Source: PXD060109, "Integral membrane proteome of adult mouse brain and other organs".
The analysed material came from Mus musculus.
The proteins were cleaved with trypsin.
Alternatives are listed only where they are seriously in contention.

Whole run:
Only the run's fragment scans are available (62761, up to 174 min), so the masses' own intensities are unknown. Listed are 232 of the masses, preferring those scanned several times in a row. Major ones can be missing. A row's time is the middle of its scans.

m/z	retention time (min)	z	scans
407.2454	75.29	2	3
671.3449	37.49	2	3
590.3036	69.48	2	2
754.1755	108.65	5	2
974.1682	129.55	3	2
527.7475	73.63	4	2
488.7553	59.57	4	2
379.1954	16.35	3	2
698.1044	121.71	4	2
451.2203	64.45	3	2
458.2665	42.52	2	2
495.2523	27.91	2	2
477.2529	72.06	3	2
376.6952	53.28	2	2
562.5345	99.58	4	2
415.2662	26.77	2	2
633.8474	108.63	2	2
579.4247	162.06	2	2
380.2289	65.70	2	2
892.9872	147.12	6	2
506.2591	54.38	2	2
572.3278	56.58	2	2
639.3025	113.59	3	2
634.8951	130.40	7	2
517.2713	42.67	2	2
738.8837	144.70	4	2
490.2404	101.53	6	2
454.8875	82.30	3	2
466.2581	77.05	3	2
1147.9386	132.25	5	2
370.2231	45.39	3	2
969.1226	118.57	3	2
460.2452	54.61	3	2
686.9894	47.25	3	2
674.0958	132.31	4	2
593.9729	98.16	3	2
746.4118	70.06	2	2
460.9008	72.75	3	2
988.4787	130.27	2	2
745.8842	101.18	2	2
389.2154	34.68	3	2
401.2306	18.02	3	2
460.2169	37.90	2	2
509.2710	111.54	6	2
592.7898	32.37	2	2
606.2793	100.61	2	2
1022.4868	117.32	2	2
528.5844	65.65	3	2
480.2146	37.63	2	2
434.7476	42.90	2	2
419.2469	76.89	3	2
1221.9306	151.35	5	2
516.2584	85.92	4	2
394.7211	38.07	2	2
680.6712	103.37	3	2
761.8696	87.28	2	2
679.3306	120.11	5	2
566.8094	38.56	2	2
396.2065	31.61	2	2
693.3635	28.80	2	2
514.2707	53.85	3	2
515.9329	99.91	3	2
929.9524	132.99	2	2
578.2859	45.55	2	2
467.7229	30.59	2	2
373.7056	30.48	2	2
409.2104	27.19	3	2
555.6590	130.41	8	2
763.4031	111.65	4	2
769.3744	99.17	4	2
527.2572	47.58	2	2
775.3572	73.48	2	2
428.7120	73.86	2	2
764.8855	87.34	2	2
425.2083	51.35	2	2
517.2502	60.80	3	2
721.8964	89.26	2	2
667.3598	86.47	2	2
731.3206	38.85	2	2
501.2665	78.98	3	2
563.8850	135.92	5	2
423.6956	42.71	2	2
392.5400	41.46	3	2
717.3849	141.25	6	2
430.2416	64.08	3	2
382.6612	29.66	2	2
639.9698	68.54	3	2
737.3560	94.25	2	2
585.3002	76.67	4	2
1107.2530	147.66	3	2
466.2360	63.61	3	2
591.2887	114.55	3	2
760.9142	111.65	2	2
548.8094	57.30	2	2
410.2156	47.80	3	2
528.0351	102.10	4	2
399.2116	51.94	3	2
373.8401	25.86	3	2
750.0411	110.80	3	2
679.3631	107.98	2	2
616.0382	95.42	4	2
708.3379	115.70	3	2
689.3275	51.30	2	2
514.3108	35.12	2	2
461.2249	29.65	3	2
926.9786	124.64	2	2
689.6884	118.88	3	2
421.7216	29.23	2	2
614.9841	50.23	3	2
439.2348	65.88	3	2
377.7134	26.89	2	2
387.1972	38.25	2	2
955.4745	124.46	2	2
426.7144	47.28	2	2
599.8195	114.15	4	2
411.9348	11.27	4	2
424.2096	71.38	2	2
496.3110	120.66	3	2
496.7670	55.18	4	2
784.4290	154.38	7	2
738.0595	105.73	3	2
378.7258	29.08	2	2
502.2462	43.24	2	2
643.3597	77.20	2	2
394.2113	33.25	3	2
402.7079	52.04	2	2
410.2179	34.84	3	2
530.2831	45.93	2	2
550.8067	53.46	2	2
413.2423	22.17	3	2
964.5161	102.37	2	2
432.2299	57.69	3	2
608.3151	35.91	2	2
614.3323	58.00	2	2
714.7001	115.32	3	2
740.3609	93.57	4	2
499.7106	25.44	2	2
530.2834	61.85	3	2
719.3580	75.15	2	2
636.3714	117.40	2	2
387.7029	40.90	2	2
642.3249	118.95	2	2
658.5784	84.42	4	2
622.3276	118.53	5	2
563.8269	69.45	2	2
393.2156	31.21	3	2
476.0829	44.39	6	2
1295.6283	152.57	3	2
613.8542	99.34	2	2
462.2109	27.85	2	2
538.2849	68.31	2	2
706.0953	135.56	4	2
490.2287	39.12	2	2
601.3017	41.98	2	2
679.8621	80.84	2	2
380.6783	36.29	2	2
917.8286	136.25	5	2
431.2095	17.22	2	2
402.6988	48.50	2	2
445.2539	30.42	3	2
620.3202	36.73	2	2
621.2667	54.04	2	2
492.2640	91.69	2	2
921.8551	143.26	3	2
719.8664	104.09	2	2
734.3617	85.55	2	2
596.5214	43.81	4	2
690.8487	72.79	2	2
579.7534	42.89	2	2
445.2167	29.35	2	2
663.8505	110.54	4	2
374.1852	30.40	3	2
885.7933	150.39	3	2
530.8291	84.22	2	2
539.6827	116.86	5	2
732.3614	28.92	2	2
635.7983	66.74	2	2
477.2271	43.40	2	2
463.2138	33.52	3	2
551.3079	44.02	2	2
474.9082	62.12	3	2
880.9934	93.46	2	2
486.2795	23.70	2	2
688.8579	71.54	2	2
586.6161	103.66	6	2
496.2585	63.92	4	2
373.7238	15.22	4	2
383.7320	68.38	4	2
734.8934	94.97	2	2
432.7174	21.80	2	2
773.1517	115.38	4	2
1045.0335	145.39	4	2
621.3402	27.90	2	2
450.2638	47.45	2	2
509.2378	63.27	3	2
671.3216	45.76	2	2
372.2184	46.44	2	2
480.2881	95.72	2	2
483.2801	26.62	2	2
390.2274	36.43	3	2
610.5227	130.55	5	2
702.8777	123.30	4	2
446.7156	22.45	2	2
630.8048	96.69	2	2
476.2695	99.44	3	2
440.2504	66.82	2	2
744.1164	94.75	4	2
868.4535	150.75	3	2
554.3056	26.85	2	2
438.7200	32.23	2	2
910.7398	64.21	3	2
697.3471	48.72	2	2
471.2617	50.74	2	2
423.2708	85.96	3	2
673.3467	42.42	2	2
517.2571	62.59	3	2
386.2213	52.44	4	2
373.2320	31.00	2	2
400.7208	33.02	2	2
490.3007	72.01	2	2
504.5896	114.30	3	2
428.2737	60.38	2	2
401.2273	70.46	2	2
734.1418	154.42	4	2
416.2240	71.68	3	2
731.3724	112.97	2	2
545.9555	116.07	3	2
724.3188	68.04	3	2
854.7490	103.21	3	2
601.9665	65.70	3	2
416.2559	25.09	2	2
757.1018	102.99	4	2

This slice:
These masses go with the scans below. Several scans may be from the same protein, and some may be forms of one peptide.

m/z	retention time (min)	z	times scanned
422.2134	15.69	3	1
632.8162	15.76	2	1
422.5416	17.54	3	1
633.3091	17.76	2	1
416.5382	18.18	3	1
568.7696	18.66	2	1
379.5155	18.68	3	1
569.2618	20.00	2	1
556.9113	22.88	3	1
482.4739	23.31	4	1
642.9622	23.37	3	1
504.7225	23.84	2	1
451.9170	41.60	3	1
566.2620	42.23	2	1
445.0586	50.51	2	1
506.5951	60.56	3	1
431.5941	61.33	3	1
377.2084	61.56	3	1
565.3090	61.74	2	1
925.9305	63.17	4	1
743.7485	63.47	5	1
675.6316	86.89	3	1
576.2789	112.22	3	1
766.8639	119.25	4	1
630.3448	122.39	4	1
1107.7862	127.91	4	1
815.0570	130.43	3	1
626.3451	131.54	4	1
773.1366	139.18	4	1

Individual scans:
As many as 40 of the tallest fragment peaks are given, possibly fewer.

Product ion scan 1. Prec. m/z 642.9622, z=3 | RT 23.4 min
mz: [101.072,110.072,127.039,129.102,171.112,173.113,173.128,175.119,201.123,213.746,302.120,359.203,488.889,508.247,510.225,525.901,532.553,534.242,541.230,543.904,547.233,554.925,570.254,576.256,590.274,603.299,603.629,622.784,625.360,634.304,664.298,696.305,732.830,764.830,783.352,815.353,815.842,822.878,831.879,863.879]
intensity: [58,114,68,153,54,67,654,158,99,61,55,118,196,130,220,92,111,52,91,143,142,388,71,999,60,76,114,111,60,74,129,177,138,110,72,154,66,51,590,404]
Likeliest peptide: TVPTHM[Oxidation]NDQNREEPSR (high)
Source protein: Alpha-1,2-mannosyltransferase ALG9 (Alg9, Q8VDI9)
Fragment assignments: 101.072 -> Imm-Q, 110.072 -> Imm-H, 173.128 -> a2, 175.119 -> y1, 201.123 -> b2, 359.203 -> y3, 508.247 -> y8++, 543.904 -> y13+++, 576.256 -> y14+++, 622.784 -> y10++, 664.298 -> y11-CH4SO++, 696.305 -> y11++, 732.830 -> y12-CH4SO++, 764.830 -> y12++, 783.352 -> y13-CH4SO++, 815.353 -> y13++, 831.879 -> y14-CH4SO++, 863.879 -> y14++

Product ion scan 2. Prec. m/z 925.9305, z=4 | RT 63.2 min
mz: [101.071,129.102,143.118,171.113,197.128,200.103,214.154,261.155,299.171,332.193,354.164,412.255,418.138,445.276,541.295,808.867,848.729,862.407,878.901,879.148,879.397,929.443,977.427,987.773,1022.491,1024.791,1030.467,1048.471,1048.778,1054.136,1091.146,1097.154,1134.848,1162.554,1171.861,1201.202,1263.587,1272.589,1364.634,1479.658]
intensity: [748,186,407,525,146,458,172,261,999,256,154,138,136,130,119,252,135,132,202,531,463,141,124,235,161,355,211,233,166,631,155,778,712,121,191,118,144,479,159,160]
Likeliest peptide: VAQLEAQC[Carbamidomethyl]QEPC[Carbamidomethyl]KDSVQIHDTTGKDC[Carbamidomethyl]QEIANK (high)
Source protein: Fibrinogen gamma chain (Fgg, Q8VCM7)
Fragment assignments: 101.071 -> Imm-Q, 129.102 -> y1-H2O, 143.118 -> a2, 171.113 -> b2, 200.103 -> AQ internal, 261.155 -> y2, 299.171 -> b3, 332.193 -> y3, 412.255 -> b4, 418.138 -> C[Carbamidomethyl]QE internal, 445.276 -> y4, 541.295 -> b5, 808.867 -> y14++, 848.729 -> y22+++, 862.407 -> y7, 929.443 -> y16++, 977.427 -> y8, 987.773 -> y25+++, 1022.491 -> y18++, 1030.467 -> y26+++, 1054.136 -> y27+++, 1097.154 -> y28+++, 1134.848 -> y29+++, 1162.554 -> y10, 1201.202 -> y31+++, 1263.587 -> y11, 1272.589 -> y22++, 1364.634 -> y12, 1479.658 -> y13

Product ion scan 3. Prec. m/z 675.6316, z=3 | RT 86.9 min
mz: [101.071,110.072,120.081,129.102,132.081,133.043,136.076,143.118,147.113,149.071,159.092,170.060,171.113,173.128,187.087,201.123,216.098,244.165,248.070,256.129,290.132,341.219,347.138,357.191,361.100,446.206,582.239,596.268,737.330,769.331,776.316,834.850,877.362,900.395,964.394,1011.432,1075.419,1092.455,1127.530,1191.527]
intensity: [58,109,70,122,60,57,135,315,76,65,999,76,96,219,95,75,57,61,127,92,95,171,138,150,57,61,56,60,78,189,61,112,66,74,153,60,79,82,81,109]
Likeliest peptide: GLWMSC[Carbamidomethyl]VVQSTGHM[Oxidation]QC[Carbamidomethyl]K (high)
Source protein: Claudin-5 (Cldn5, O54942)
Fragment assignments: 101.071 -> Imm-Q, 110.072 -> Imm-H, 129.102 -> y1-H2O, 133.043 -> Imm-C(cam), 143.118 -> a2, 147.113 -> y1, 159.092 -> Imm-W, 171.113 -> b2, 216.098 -> QS internal, 248.070 -> SC[Carbamidomethyl] internal, 347.138 -> SC[Carbamidomethyl]V internal, 357.191 -> b3, 446.206 -> SC[Carbamidomethyl]VV internal, 582.239 -> y4, 596.268 -> y10++, 737.330 -> y13-CH4SO++, 769.331 -> y13++, 776.316 -> y6, 834.850 -> y14++, 877.362 -> y7, 900.395 -> y8-CH4SO, 964.394 -> y8, 1075.419 -> y9-NH3, 1092.455 -> y9, 1127.530 -> y10-CH4SO, 1191.527 -> y10

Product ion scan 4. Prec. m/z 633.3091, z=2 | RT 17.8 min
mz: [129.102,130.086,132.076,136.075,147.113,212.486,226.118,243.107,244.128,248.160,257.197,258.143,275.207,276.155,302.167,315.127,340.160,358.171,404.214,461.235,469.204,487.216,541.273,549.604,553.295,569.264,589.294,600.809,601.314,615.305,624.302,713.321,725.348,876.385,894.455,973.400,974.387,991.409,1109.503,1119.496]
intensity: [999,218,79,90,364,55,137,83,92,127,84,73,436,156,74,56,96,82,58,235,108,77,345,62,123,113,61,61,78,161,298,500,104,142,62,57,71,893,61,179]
Likeliest peptide: RPTAN[Deamidated]GDYDKK (fairly high)
Source protein: Claudin-5 (Cldn5, O54942)
Fragment assignments: 129.102 -> y1-H2O, 130.086 -> y1-NH3, 136.075 -> Imm-Y, 147.113 -> y1, 244.128 -> DK internal, 257.197 -> y2-H2O, 275.207 -> y2, 541.273 -> b5, 553.295 -> y4, 624.302 -> p-H2O++, 713.321 -> b7, 725.348 -> y6, 876.385 -> b8, 973.400 -> b9-H2O, 974.387 -> b9-NH3, 991.409 -> b9, 1109.503 -> y10, 1119.496 -> b10

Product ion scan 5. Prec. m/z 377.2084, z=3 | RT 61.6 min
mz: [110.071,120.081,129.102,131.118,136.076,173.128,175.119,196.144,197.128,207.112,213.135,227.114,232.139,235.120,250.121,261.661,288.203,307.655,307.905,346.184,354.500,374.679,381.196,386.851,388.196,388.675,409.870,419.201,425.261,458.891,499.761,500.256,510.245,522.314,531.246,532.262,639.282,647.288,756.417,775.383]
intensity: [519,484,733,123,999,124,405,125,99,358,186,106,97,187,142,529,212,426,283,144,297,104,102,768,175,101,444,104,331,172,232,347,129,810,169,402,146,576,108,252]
Likeliest peptide: IQLKDWNGR (high)
Source protein: Fibrinogen gamma chain (Fgg, Q8VCM7)
Fragment assignments: 175.119 -> y1, 232.139 -> y2, 346.184 -> y3, 388.196 -> y6++, 499.761 -> y8-H2O++, 500.256 -> y8-NH3++, 532.262 -> y4, 647.288 -> y5, 775.383 -> y6
Looks chimeric with: SRHEEHERPPFVAYPHLR, 6+, precursor 377.03. Ions: 288.203 -> y2, 381.196 -> b3, 425.261 -> y3, 510.245 -> b4, 522.314 -> y4, 639.282 -> b5, 756.417 -> y6

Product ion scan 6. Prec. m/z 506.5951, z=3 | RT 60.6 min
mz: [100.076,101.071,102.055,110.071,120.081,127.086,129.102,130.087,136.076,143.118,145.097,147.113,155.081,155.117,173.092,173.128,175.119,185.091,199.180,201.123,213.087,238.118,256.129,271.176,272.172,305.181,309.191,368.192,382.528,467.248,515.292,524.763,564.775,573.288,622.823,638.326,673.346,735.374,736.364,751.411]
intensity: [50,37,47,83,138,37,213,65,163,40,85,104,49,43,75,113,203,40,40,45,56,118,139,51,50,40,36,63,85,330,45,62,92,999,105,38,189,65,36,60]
Likeliest peptide: ATTVPDFQETRPR (high)
Source protein: Endophilin-B2 (Sh3glb2, Q8R3V5)
Fragment assignments: 101.071 -> Imm-Q, 102.055 -> Imm-E, 120.081 -> Imm-F, 145.097 -> a2, 155.081 -> b2-H2O, 173.092 -> b2, 173.128 -> TV-CO internal, 175.119 -> y1, 185.091 -> PD-CO internal, 201.123 -> TV internal, 213.087 -> PD internal, 256.129 -> b3-H2O, 272.172 -> y2, 467.248 -> y7++, 524.763 -> y8++, 564.775 -> y9-NH3++, 573.288 -> y9++, 622.823 -> y10++, 673.346 -> y11++

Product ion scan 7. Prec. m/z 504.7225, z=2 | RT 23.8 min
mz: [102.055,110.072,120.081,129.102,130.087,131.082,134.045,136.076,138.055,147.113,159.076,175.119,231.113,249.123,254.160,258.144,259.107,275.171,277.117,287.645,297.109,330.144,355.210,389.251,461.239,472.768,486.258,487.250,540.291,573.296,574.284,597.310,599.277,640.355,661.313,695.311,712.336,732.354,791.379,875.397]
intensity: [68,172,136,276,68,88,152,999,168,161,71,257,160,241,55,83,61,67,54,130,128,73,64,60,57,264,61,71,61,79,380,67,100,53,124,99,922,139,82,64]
Likeliest peptide: RPTANGDYD (high)
Source protein: Claudin-5 (Cldn5, O54942)
Fragment assignments: 134.045 -> y1, 136.076 -> Imm-Y, 254.160 -> b2, 297.109 -> y2, 355.210 -> b3, 540.291 -> b5, 597.310 -> b6, 695.311 -> b7-NH3, 712.336 -> b7, 875.397 -> b8

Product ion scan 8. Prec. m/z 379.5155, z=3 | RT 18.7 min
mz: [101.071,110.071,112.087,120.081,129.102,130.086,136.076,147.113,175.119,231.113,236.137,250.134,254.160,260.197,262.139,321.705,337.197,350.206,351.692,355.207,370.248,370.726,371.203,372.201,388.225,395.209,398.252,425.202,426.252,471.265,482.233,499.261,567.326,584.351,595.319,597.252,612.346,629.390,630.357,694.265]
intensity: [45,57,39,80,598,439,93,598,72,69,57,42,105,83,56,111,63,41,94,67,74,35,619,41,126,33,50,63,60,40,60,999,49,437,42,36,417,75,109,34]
Against scan 7, this peptide measures about 128.09 Da heavier. The peaks in common include scan 7's b2 and b3. Shifted by that mass: that scan's y1 to 262.139 (y2 here), y2 to 425.202 (y3 here).
Likeliest peptide: RPTANGDYDK (high)
Source protein: Claudin-5 (Cldn5, O54942)
Fragment assignments: 112.087 -> Imm-R-NH3, 129.102 -> y1-H2O, 130.086 -> y1-NH3, 136.076 -> Imm-Y, 147.113 -> y1, 254.160 -> b2, 262.139 -> y2, 337.197 -> b3-H2O, 355.207 -> b3, 425.202 -> y3, 597.252 -> y5, 694.265 -> y6-NH3

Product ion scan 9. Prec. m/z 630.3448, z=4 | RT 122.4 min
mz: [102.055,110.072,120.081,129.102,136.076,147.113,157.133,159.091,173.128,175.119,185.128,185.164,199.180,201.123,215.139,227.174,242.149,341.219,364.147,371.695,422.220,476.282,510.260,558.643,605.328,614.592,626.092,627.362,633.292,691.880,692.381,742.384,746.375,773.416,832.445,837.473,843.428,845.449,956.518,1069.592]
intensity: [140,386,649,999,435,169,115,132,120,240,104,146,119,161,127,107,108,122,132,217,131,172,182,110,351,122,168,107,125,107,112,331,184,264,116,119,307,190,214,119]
Likeliest peptide: KM[Oxidation]VEEIVKYEALLLTHETSIR (high)
Source protein: Fibrinogen gamma chain (Fgg, Q8VCM7)
Fragment assignments: 102.055 -> Imm-E, 110.072 -> Imm-H, 136.076 -> Imm-Y, 157.133 -> AL-CO internal, 173.128 -> SI-CO internal, 175.119 -> y1, 185.128 -> AL internal, 199.180 -> LL-CO internal, 201.123 -> SI internal, 215.139 -> LT internal, 227.174 -> LL internal, 364.147 -> YEA internal, 371.695 -> y6++, 422.220 -> y7++, 476.282 -> y4, 558.643 -> y14+++, 605.328 -> y5, 626.092 -> p-NH3++++, 627.362 -> y11++, 633.292 -> b5, 691.880 -> y12++, 692.381 -> y12++ iso1, 742.384 -> y6, 746.375 -> b6, 773.416 -> y13++, 837.473 -> y14++, 843.428 -> y7, 845.449 -> b7, 956.518 -> y8, 1069.592 -> y9

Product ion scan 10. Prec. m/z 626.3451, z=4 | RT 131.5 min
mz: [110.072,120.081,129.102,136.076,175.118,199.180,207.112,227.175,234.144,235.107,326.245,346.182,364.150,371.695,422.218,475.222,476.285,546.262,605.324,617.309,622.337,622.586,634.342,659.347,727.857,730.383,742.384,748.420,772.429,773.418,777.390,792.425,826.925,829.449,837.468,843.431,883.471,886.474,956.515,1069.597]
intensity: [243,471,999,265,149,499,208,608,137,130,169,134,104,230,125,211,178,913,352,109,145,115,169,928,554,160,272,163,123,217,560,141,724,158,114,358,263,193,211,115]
Compared with scan 9, the neutral mass is about 16.00 Da lighter. Recurring here: scan 9's y6, y6++, y7, y7++, y8, y9, y13++ and y14++. Shifted by that mass: that scan's b6 to 730.383, b7 to 829.449.
Likeliest peptide: KMVEEIVKYEALLLTHETSIR (high)
Source protein: Fibrinogen gamma chain (Fgg, Q8VCM7)
Fragment assignments: 110.072 -> Imm-H, 136.076 -> Imm-Y, 175.118 -> y1, 364.150 -> YEA internal, 371.695 -> y6++, 422.218 -> y7++, 476.285 -> y4, 605.324 -> y5, 730.383 -> b6, 742.384 -> y6, 748.420 -> y19+++, 773.418 -> y13++, 829.449 -> b7, 837.468 -> y14++, 843.431 -> y7, 956.515 -> y8, 1069.597 -> y9
Looks chimeric with: FSPLTANLM[Oxidation]NLLAENGR, 3+, precursor 626.32. Ions: 235.107 -> b2, 346.182 -> y3, 475.222 -> y4, 546.262 -> y5, 659.347 -> y6, 772.429 -> y7, 886.474 -> y8

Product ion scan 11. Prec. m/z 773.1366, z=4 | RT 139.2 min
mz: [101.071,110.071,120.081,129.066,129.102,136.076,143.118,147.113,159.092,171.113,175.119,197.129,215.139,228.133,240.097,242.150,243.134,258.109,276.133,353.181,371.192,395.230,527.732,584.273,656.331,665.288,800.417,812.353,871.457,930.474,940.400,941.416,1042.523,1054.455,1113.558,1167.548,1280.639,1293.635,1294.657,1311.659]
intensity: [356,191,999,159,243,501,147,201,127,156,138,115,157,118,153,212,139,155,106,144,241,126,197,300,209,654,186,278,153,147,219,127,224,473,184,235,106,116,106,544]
Likeliest peptide: RYDTEFQNLLEQLQPTAGNAYELFTK (high)
Source protein: Bcl-2 homologous antagonist/killer (Bak1, O08734)
Fragment assignments: 101.071 -> Imm-Q, 120.081 -> Imm-F, 129.066 -> AG internal, 129.102 -> y1-H2O, 136.076 -> Imm-Y, 147.113 -> y1, 215.139 -> LE-CO internal, 228.133 -> NL internal, 240.097 -> EQ-H2O internal, 242.150 -> QL internal, 243.134 -> LE internal, 258.109 -> EQ internal, 276.133 -> FQ internal, 353.181 -> LEQ-H2O internal, 371.192 -> LEQ internal, 395.230 -> y3, 527.732 -> b8++, 584.273 -> b9++, 656.331 -> y12++, 665.288 -> b5, 800.417 -> y6, 812.353 -> b6, 871.457 -> y7, 1042.523 -> y9, 1054.455 -> b8, 1113.558 -> y10, 1167.548 -> b9, 1280.639 -> b10, 1293.635 -> y12-H2O, 1311.659 -> y12

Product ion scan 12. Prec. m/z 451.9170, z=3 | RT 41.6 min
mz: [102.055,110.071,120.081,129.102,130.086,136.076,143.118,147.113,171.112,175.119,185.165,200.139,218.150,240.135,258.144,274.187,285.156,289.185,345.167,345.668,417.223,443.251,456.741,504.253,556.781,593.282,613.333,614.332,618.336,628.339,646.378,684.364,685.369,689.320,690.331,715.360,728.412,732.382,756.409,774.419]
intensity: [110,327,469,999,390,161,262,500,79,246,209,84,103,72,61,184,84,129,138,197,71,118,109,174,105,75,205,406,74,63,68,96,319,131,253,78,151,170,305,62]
Likeliest peptide: LKAEHDSILAEK (fairly high)
Source protein: Threonine--tRNA ligase 1, cytoplasmic (Tars1, Q9D0R2)
Fragment assignments: 102.055 -> Imm-E, 110.071 -> Imm-H, 129.102 -> y1-H2O, 130.086 -> y1-NH3, 147.113 -> y1, 258.144 -> y2-H2O, 443.251 -> y4-NH3, 456.741 -> y8++, 556.781 -> y10++

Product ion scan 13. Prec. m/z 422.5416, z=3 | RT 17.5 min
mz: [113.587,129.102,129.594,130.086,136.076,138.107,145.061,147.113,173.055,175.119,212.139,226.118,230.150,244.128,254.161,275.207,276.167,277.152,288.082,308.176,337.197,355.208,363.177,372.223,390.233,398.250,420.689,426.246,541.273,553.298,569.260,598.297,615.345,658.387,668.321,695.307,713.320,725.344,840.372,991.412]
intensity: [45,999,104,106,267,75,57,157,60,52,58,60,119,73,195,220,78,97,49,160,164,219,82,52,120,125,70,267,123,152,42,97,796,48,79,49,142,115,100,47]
Same neutral mass as scan 4, at another charge and at about the same time. The peaks in common include scan 4's b5, b7, b9, y1, y2, y4 and y6.
Likeliest peptide: RPTAN[Deamidated]GDYDKK (high)
Source protein: Claudin-5 (Cldn5, O54942)
Fragment assignments: 129.102 -> y1-H2O, 129.594 -> y2-NH3++, 130.086 -> y1-NH3, 136.076 -> Imm-Y, 138.107 -> y2++, 145.061 -> N[Deamidated]G-CO internal, 147.113 -> y1, 173.055 -> N[Deamidated]G internal, 244.128 -> DK internal, 254.161 -> b2, 275.207 -> y2, 277.152 -> y4++, 288.082 -> N[Deamidated]GD internal, 337.197 -> b3-H2O, 355.208 -> b3, 363.177 -> y6++, 372.223 -> y3-H2O, 390.233 -> y3, 398.250 -> a4, 420.689 -> y7++, 426.246 -> b4, 541.273 -> b5, 553.298 -> y4, 598.297 -> b6, 668.321 -> y5, 695.307 -> b7-H2O, 713.320 -> b7, 725.344 -> y6, 840.372 -> y7, 991.412 -> b9

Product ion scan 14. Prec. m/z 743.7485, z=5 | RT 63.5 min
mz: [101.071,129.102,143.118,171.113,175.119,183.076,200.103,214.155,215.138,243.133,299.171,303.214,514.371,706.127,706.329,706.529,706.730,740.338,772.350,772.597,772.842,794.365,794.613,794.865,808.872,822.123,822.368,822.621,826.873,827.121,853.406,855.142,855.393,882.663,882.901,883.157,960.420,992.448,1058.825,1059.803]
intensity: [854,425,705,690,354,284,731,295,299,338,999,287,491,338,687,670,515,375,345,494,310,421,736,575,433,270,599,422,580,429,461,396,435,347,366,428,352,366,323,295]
Likeliest peptide: VAQLEAQC[Carbamidomethyl]QEPC[Carbamidomethyl]K[Methyl]DSVQIHDTTGKDC[Carbamidomethyl]QEIANK (very low); or VAQLEAQC[Carbamidomethyl]QE[Methyl]PC[Carbamidomethyl]KDSVQIHDTTGKDC[Carbamidomethyl]QEIANK (very low); or VAQLE[Methyl]AQC[Carbamidomethyl]QEPC[Carbamidomethyl]KDSVQIHDTTGKDC[Carbamidomethyl]QEIANK (very low); or VAQLEAQC[Carbamidomethyl]QEPC[Carbamidomethyl]KD[Methyl]SVQIHDTTGKDC[Carbamidomethyl]QEIANK (very low)
Source protein: Fibrinogen gamma chain (Fgg, Q8VCM7), if the peptide is right
Fragment assignments under the best match: 101.071 -> Imm-Q, 129.102 -> y1-H2O, 143.118 -> a2, 171.113 -> b2, 299.171 -> b3, 740.338 -> y13++, 808.872 -> y14++, 853.406 -> y22+++, 960.420 -> y8-NH3, 992.448 -> y25+++, 1058.825 -> y27+++

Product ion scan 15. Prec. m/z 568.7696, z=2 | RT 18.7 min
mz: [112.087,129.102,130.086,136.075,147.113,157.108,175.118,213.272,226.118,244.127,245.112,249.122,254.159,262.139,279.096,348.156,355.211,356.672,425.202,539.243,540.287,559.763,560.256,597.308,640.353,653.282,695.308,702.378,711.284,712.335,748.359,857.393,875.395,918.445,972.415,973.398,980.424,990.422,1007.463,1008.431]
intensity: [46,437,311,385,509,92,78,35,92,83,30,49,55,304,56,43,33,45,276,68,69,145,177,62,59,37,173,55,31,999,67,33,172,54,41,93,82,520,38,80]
The same neutral mass as scan 8, in a different charge state and at about the same time. Recurring here: scan 8's b2, b3, y1, y2 and y3.
Likeliest peptide: RPTANGDYDK (high)
Source protein: Claudin-5 (Cldn5, O54942)
Fragment assignments: 112.087 -> Imm-R-NH3, 129.102 -> y1-H2O, 130.086 -> y1-NH3, 136.075 -> Imm-Y, 147.113 -> y1, 244.127 -> y2-H2O, 245.112 -> y2-NH3, 254.159 -> b2, 262.139 -> y2, 279.096 -> DY internal, 348.156 -> b7-NH3++, 355.211 -> b3, 356.672 -> b7++, 425.202 -> y3, 540.287 -> b5, 559.763 -> p-H2O++, 560.256 -> p-NH3++, 597.308 -> b6, 695.308 -> b7-NH3, 711.284 -> y6, 712.335 -> b7, 857.393 -> b8-H2O, 875.395 -> b8, 972.415 -> b9-H2O, 973.398 -> b9-NH3, 980.424 -> y9, 990.422 -> b9

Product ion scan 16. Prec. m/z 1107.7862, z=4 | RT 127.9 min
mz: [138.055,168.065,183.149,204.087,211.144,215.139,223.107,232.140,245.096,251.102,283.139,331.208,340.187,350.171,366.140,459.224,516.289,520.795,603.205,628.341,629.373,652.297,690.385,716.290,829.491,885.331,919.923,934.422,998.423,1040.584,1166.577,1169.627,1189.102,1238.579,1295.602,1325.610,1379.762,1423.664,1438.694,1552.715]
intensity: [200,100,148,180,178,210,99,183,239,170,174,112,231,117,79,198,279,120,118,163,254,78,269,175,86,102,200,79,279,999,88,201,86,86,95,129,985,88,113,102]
Likeliest peptide: SYVFYLHQQEQETQGAAAPANPEM[Oxidation]DNLPLEPNSILGQVGR (fairly high)
Source protein: Bcl-2 homologous antagonist/killer (Bak1, O08734)
Fragment assignments: 183.149 -> LP-CO internal, 211.144 -> LP internal, 223.107 -> a2, 232.140 -> y2, 251.102 -> b2, 283.139 -> PAN internal, 331.208 -> y3, 340.187 -> PLE internal, 350.171 -> b3, 516.289 -> y5, 520.795 -> y10++, 603.205 -> PEM[Oxidation]DN internal, 629.373 -> y6, 690.385 -> y13++, 716.290 -> PEM[Oxidation]DNL internal, 829.491 -> y8, 919.923 -> b15++, 1040.584 -> y10, 1169.627 -> y11, 1189.102 -> y22++, 1295.602 -> b10, 1379.762 -> y13, 1423.664 -> b11, 1552.715 -> b12

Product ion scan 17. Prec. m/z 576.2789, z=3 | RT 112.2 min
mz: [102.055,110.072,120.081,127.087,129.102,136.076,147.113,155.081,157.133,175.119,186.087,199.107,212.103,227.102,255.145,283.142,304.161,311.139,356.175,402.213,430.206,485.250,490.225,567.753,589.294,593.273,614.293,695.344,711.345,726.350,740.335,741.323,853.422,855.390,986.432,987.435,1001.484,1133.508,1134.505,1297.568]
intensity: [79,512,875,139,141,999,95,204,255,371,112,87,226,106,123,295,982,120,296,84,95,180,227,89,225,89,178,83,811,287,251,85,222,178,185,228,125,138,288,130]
Likeliest peptide: GYHGPLDLYPEFYR (fairly high)
Source protein: Alpha-1,2-mannosyltransferase ALG9 (Alg9, Q8VDI9)
Fragment assignments: 102.055 -> Imm-E, 110.072 -> Imm-H, 120.081 -> Imm-F, 127.087 -> GP-CO internal, 136.076 -> Imm-Y, 155.081 -> GP internal, 175.119 -> y1, 199.107 -> PE-CO internal, 227.102 -> PE internal, 283.142 -> FY-CO internal, 311.139 -> FY internal, 356.175 -> y5++, 485.250 -> y3, 614.293 -> y4, 711.345 -> y5, 740.335 -> b7, 853.422 -> b8

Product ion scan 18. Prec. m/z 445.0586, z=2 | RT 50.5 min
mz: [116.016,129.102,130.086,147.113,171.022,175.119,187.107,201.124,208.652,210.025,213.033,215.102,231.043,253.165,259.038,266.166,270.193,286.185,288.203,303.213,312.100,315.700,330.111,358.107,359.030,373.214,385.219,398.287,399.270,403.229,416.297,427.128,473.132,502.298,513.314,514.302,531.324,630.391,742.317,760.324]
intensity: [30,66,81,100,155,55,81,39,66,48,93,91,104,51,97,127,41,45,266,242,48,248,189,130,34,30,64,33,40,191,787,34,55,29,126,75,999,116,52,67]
Likeliest peptide: no confident match

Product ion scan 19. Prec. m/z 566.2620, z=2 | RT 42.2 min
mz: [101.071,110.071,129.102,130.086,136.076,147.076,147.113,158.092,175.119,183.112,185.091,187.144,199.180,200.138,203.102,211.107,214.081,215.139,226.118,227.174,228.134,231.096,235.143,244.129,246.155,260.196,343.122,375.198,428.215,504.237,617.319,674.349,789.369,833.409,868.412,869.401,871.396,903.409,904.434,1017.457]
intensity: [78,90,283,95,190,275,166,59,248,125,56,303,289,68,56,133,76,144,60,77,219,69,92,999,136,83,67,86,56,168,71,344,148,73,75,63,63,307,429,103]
Likeliest peptide: TLTEGDSPSPQ (fairly high)
Source protein: Transmembrane ascorbate-dependent reductase CYB561 (Cyb561, Q60720)
Fragment assignments: 101.071 -> Imm-Q, 147.076 -> y1, 187.144 -> a2, 215.139 -> b2, 226.118 -> y2-H2O, 244.129 -> y2, 428.215 -> y4
Looks chimeric with: LNNDGLEEAR, 2+, precursor 565.78. Ions: 175.119 -> y1, 228.134 -> b2, 246.155 -> y2, 375.198 -> y3, 504.237 -> y4, 674.349 -> y6, 789.369 -> y7, 1017.457 -> y9

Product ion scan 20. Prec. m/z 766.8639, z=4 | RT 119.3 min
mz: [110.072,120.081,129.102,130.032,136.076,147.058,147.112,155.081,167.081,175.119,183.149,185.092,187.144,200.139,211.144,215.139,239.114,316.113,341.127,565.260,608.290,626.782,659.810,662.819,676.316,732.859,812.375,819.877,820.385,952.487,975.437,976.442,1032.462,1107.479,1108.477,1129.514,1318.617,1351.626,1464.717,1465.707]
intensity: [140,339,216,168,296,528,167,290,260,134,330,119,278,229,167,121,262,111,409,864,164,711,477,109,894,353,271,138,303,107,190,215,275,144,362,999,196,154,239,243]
Likeliest peptide: unknown

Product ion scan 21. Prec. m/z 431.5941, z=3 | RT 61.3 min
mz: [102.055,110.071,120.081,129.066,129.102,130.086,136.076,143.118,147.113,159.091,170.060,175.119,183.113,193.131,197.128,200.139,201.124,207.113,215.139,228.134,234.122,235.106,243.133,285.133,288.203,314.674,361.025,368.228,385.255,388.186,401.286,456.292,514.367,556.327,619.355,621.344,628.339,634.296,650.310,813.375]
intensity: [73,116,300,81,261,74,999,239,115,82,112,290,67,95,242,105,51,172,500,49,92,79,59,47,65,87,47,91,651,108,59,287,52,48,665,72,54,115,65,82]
Likeliest peptide: GLGIKQDIHLAK (low)
Source protein: Protein sel-1 homolog 1 (Sel1l, Q9Z2G6), if the peptide is right
Fragment assignments: 110.071 -> Imm-H, 129.102 -> y1-H2O, 130.086 -> y1-NH3, 143.118 -> a2, 147.113 -> y1, 200.139 -> a3, 201.124 -> y2-NH3, 228.134 -> b3

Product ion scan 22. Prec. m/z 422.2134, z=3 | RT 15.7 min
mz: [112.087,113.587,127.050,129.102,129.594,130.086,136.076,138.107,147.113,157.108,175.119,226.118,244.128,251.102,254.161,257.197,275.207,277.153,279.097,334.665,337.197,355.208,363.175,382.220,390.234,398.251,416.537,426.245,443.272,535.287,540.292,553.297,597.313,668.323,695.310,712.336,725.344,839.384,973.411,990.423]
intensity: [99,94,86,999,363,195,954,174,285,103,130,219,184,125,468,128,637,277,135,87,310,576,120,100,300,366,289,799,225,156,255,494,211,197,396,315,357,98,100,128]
Against scan 13, the neutral mass is about 0.98 Da lighter. Recurring here: scan 13's y2, y2++, y3, y4, y4++, y5, y6 and y6++. Shifted by that mass: scan 13's b5 to 540.292, b6 to 597.313, b7 to 712.336, b9 to 990.423, y7 to 839.384.
Likeliest peptide: RPTANGDYDKK (high)
Source protein: Claudin-5 (Cldn5, O54942)
Fragment assignments: 112.087 -> Imm-R-NH3, 129.102 -> y1-H2O, 129.594 -> y2-NH3++, 130.086 -> y1-NH3, 136.076 -> Imm-Y, 138.107 -> y2++, 147.113 -> y1, 244.128 -> DK internal, 251.102 -> DY-CO internal, 254.161 -> b2, 257.197 -> y2-H2O, 275.207 -> y2, 277.153 -> y4++, 279.097 -> DY internal, 334.665 -> y5++, 337.197 -> b3-H2O, 355.208 -> b3, 363.175 -> y6++, 390.234 -> y3, 398.251 -> a4, 416.537 -> p-NH3+++, 426.245 -> b4, 535.287 -> y4-H2O, 540.292 -> b5, 553.297 -> y4, 597.313 -> b6, 668.323 -> y5, 695.310 -> b7-NH3, 712.336 -> b7, 725.344 -> y6, 839.384 -> y7, 990.423 -> b9

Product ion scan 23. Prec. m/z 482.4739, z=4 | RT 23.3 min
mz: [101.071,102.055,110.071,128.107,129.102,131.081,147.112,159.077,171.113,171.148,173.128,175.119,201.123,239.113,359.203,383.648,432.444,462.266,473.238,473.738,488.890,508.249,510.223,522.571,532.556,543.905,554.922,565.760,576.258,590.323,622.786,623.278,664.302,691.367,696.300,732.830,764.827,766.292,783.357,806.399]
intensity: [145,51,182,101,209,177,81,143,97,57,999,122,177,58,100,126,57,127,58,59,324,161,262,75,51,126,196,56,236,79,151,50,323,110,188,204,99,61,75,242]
Same neutral mass as scan 1, at another charge and at about the same time. Recurring here: scan 1's y1, y3, y8++, y10++, y11++, y12++, y13+++ and y14+++.
Likeliest peptide: TVPTHM[Oxidation]NDQNREEPSR (high)
Source protein: Alpha-1,2-mannosyltransferase ALG9 (Alg9, Q8VDI9)
Fragment assignments: 101.071 -> Imm-Q, 102.055 -> Imm-E, 110.071 -> Imm-H, 173.128 -> a2, 175.119 -> y1, 201.123 -> b2, 239.113 -> TH internal, 359.203 -> y3, 432.444 -> y14++++, 508.249 -> y8++, 510.223 -> y12+++, 543.905 -> y13+++, 565.760 -> y9++, 576.258 -> y14+++, 622.786 -> y10++, 664.302 -> y11-CH4SO++, 696.300 -> y11++, 732.830 -> y12-CH4SO++, 764.827 -> y12++

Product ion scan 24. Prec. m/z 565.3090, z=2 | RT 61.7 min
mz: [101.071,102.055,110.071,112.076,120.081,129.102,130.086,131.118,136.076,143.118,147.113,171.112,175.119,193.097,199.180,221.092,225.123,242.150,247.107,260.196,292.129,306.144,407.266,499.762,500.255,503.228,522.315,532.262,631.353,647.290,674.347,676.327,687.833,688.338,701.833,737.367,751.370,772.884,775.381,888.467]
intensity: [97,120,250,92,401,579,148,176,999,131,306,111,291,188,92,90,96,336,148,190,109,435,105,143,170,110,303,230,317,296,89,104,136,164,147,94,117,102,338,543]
Same neutral mass as scan 5, at another charge and at about the same time. Shared peaks include that scan's y1, y4, y5 and y6.
Likeliest peptide: IQLKDWNGR (high)
Source protein: Fibrinogen gamma chain (Fgg, Q8VCM7)
Fragment assignments: 101.071 -> Imm-Q, 175.119 -> y1, 225.123 -> b2-NH3, 242.150 -> b2, 499.762 -> y8-H2O++, 500.255 -> y8-NH3++, 532.262 -> y4, 647.290 -> y5, 775.381 -> y6, 888.467 -> y7

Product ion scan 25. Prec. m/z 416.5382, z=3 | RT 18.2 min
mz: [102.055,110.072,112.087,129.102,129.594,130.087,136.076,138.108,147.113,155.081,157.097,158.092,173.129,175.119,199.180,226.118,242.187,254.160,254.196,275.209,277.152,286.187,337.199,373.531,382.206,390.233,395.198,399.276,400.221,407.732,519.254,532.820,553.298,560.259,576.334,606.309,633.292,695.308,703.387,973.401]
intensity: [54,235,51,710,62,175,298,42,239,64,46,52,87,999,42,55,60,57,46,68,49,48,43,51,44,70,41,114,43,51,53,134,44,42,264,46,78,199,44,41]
Compared with scan 22, this peptide measures about 17.03 Da lighter. The peaks in common include that scan's b2, y1, y2, y2++, y3, y4 and y4++. Moved by the same mass: that scan's b7 to 695.308, b9 to 973.401.
Likeliest peptide: RPTAN[Ammonia-loss]GDYDKK (medium)
Source protein: Claudin-5 (Cldn5, O54942), if the peptide is right
Fragment assignments: 112.087 -> Imm-R-NH3, 129.102 -> y1-H2O, 129.594 -> y2-NH3++, 130.087 -> y1-NH3, 136.076 -> Imm-Y, 138.108 -> y2++, 147.113 -> y1, 254.160 -> b2, 275.209 -> y2, 277.152 -> y4++, 337.199 -> b3-H2O, 390.233 -> y3, 553.298 -> y4, 695.308 -> b7, 973.401 -> b9

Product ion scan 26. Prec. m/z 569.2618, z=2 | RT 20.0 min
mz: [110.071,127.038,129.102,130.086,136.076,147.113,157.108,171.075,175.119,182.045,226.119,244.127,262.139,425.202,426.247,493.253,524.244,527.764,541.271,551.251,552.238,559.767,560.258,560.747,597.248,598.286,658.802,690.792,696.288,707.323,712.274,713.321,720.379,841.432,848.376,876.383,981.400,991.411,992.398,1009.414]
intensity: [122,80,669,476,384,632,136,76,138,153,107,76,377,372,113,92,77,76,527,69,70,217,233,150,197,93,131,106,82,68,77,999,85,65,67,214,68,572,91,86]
Compared with scan 8, the neutral mass is about 0.98 Da heavier. The peaks in common include scan 8's y1, y2, y3 and y5.
Likeliest peptide: RPTAN[Deamidated]GDYDK (high)
Source protein: Claudin-5 (Cldn5, O54942)
Fragment assignments: 129.102 -> y1-H2O, 130.086 -> y1-NH3, 136.076 -> Imm-Y, 147.113 -> y1, 244.127 -> y2-H2O, 262.139 -> y2, 425.202 -> y3, 426.247 -> b4, 524.244 -> b5-NH3, 541.271 -> b5, 560.258 -> p-H2O++, 560.747 -> p-NH3++, 597.248 -> y5, 696.288 -> b7-NH3, 712.274 -> y6, 713.321 -> b7, 876.383 -> b8, 991.411 -> b9

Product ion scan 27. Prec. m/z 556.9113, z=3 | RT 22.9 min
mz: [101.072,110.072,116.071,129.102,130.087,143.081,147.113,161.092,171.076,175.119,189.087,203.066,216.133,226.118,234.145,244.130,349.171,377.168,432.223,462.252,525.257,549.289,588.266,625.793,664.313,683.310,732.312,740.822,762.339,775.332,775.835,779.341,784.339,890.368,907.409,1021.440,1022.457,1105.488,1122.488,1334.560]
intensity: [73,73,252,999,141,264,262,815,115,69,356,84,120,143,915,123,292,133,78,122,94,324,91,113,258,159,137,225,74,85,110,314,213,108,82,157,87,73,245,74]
Likeliest peptide: TSDDKTNQDDSLDSK (high)
Source protein: Protein sel-1 homolog 1 (Sel1l, Q9Z2G6)
Fragment assignments: 101.072 -> Imm-Q, 129.102 -> y1-H2O, 130.087 -> y1-NH3, 147.113 -> y1, 161.092 -> a2, 171.076 -> b2-H2O, 189.087 -> b2, 203.066 -> SD internal, 216.133 -> y2-H2O, 234.145 -> y2, 244.130 -> DK internal, 349.171 -> y3, 462.252 -> y4, 549.289 -> y5, 625.793 -> y11++, 664.313 -> y6, 683.310 -> y12++, 732.312 -> y13-NH3++, 740.822 -> y13++, 775.332 -> y14-H2O++, 775.835 -> y14-H2O++ iso1, 779.341 -> y7, 784.339 -> y14++, 1021.440 -> y9, 1122.488 -> y10

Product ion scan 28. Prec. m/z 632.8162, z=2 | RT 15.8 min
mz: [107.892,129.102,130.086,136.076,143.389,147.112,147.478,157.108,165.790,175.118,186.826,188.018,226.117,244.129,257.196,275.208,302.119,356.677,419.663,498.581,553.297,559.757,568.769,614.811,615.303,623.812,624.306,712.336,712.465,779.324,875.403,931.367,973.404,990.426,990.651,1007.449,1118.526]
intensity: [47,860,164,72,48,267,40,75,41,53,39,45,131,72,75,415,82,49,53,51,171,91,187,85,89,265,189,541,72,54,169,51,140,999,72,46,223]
The same neutral mass as scan 22, in a different charge state and at about the same time. Recurring here: that scan's b7, b9, y1, y2 and y4.
Likeliest peptide: RPTANGDYDKK (fairly high)
Source protein: Claudin-5 (Cldn5, O54942)
Fragment assignments: 129.102 -> y1-H2O, 130.086 -> y1-NH3, 136.076 -> Imm-Y, 147.112 -> y1, 244.129 -> DK internal, 257.196 -> y2-H2O, 275.208 -> y2, 356.677 -> b7++, 553.297 -> y4, 623.812 -> p-H2O++, 624.306 -> p-NH3++, 712.336 -> b7, 875.403 -> b8, 973.404 -> b9-NH3, 990.426 -> b9, 1118.526 -> b10

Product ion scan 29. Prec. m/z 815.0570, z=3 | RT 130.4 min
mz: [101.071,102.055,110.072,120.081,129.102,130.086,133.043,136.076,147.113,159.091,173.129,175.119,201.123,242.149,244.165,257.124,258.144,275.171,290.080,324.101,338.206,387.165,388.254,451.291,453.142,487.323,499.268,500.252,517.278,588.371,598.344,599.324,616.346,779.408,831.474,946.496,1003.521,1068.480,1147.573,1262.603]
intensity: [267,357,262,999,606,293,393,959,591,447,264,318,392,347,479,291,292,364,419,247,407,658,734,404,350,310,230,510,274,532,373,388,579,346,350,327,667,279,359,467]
Likeliest peptide: QQFLVYC[Carbamidomethyl]EIDGSGN[Deamidated]GWTVLQK (high)
Source protein: Fibrinogen gamma chain (Fgg, Q8VCM7)
Fragment assignments: 101.071 -> a1, 102.055 -> Imm-E, 120.081 -> Imm-F, 129.102 -> y1-H2O, 130.086 -> y1-NH3, 133.043 -> Imm-C(cam), 136.076 -> Imm-Y, 147.113 -> y1, 159.091 -> Imm-W, 173.129 -> TV-CO internal, 201.123 -> TV internal, 242.149 -> LQ internal, 244.165 -> y4++, 257.124 -> b2, 258.144 -> y2-NH3, 275.171 -> y2, 290.080 -> C[Carbamidomethyl]E internal, 324.101 -> YC[Carbamidomethyl] internal, 387.165 -> b3-NH3, 388.254 -> y3, 453.142 -> YC[Carbamidomethyl]E internal, 487.323 -> y4, 499.268 -> b4-H2O, 500.252 -> b4-NH3, 517.278 -> b4, 588.371 -> y5, 599.324 -> b5-NH3, 616.346 -> b5, 779.408 -> b6, 831.474 -> y7, 946.496 -> y8, 1003.521 -> y9, 1068.480 -> b8, 1147.573 -> y11, 1262.603 -> y12

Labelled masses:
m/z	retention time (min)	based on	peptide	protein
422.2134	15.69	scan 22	RPTANGDYDKK	Cldn5
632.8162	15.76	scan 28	RPTANGDYDKK	Cldn5
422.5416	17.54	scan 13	RPTAN[Deamidated]GDYDKK	Cldn5
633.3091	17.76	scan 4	RPTAN[Deamidated]GDYDKK	Cldn5
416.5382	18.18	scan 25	RPTAN[Ammonia-loss]GDYDKK (uncertain)	Cldn5, if the peptide is right
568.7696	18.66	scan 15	RPTANGDYDK	Cldn5
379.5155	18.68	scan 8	RPTANGDYDK	Cldn5
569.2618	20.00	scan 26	RPTAN[Deamidated]GDYDK	Cldn5
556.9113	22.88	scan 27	TSDDKTNQDDSLDSK	Sel1l
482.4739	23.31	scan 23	TVPTHM[Oxidation]NDQNREEPSR	Alg9
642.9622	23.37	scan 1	TVPTHM[Oxidation]NDQNREEPSR	Alg9
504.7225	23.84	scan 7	RPTANGDYD	Cldn5
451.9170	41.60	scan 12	LKAEHDSILAEK	Tars1
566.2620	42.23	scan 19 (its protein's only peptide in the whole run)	TLTEGDSPSPQ	Cyb561 (rests on one peptide)
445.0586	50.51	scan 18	unassigned	-
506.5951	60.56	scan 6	ATTVPDFQETRPR	Sh3glb2
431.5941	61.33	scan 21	GLGIKQDIHLAK (uncertain)	Sel1l, if the peptide is right
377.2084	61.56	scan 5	IQLKDWNGR	Fgg
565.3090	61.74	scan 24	IQLKDWNGR	Fgg
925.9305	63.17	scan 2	VAQLEAQC[Carbamidomethyl]QEPC[Carbamidomethyl]KDSVQIHDTTGKDC[Carbamidomethyl]QEIANK	Fgg
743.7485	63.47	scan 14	VAQLEAQC[Carbamidomethyl]QEPC[Carbamidomethyl]K[Methyl]DSVQIHDTTGKDC[Carbamidomethyl]QEIANK (only a guess)	Fgg, if the peptide is right
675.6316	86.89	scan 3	GLWMSC[Carbamidomethyl]VVQSTGHM[Oxidation]QC[Carbamidomethyl]K	Cldn5
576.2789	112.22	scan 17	GYHGPLDLYPEFYR	Alg9
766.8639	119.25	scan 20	unassigned	-
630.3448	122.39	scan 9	KM[Oxidation]VEEIVKYEALLLTHETSIR	Fgg
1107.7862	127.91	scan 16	SYVFYLHQQEQETQGAAAPANPEM[Oxidation]DNLPLEPNSILGQVGR	Bak1
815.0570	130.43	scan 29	QQFLVYC[Carbamidomethyl]EIDGSGN[Deamidated]GWTVLQK	Fgg
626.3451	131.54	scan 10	KMVEEIVKYEALLLTHETSIR	Fgg
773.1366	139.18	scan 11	RYDTEFQNLLEQLQPTAGNAYELFTK	Bak1

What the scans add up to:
- Scans 1, 17 and 23: 2 peptides of Alpha-1,2-mannosyltransferase ALG9 (Alg9, Q8VDI9). These scans cover residues 435-448 and 511-526 of its 611 residues.
- Scans 2, 5, 9, 10, 24 and 29: 4 peptides of Fibrinogen gamma chain (Fgg, Q8VCM7). These scans cover residues 113-133, 153-184, 201-221 and 273-281 of its 436 residues. Scan 14 may belong here too.
- Scans 3, 4, 7, 8, 13, 15, 22, 26 and 28: 4 peptides of Claudin-5 (Cldn5, O54942). These scans cover residues 49-65 and 205-215 of its 218 residues. Scan 25 may belong here too.
- Scans 11 and 16: 2 peptides of Bcl-2 homologous antagonist/killer (Bak1, O08734). These scans cover residues 35-74 and 86-111 of its 209 residues.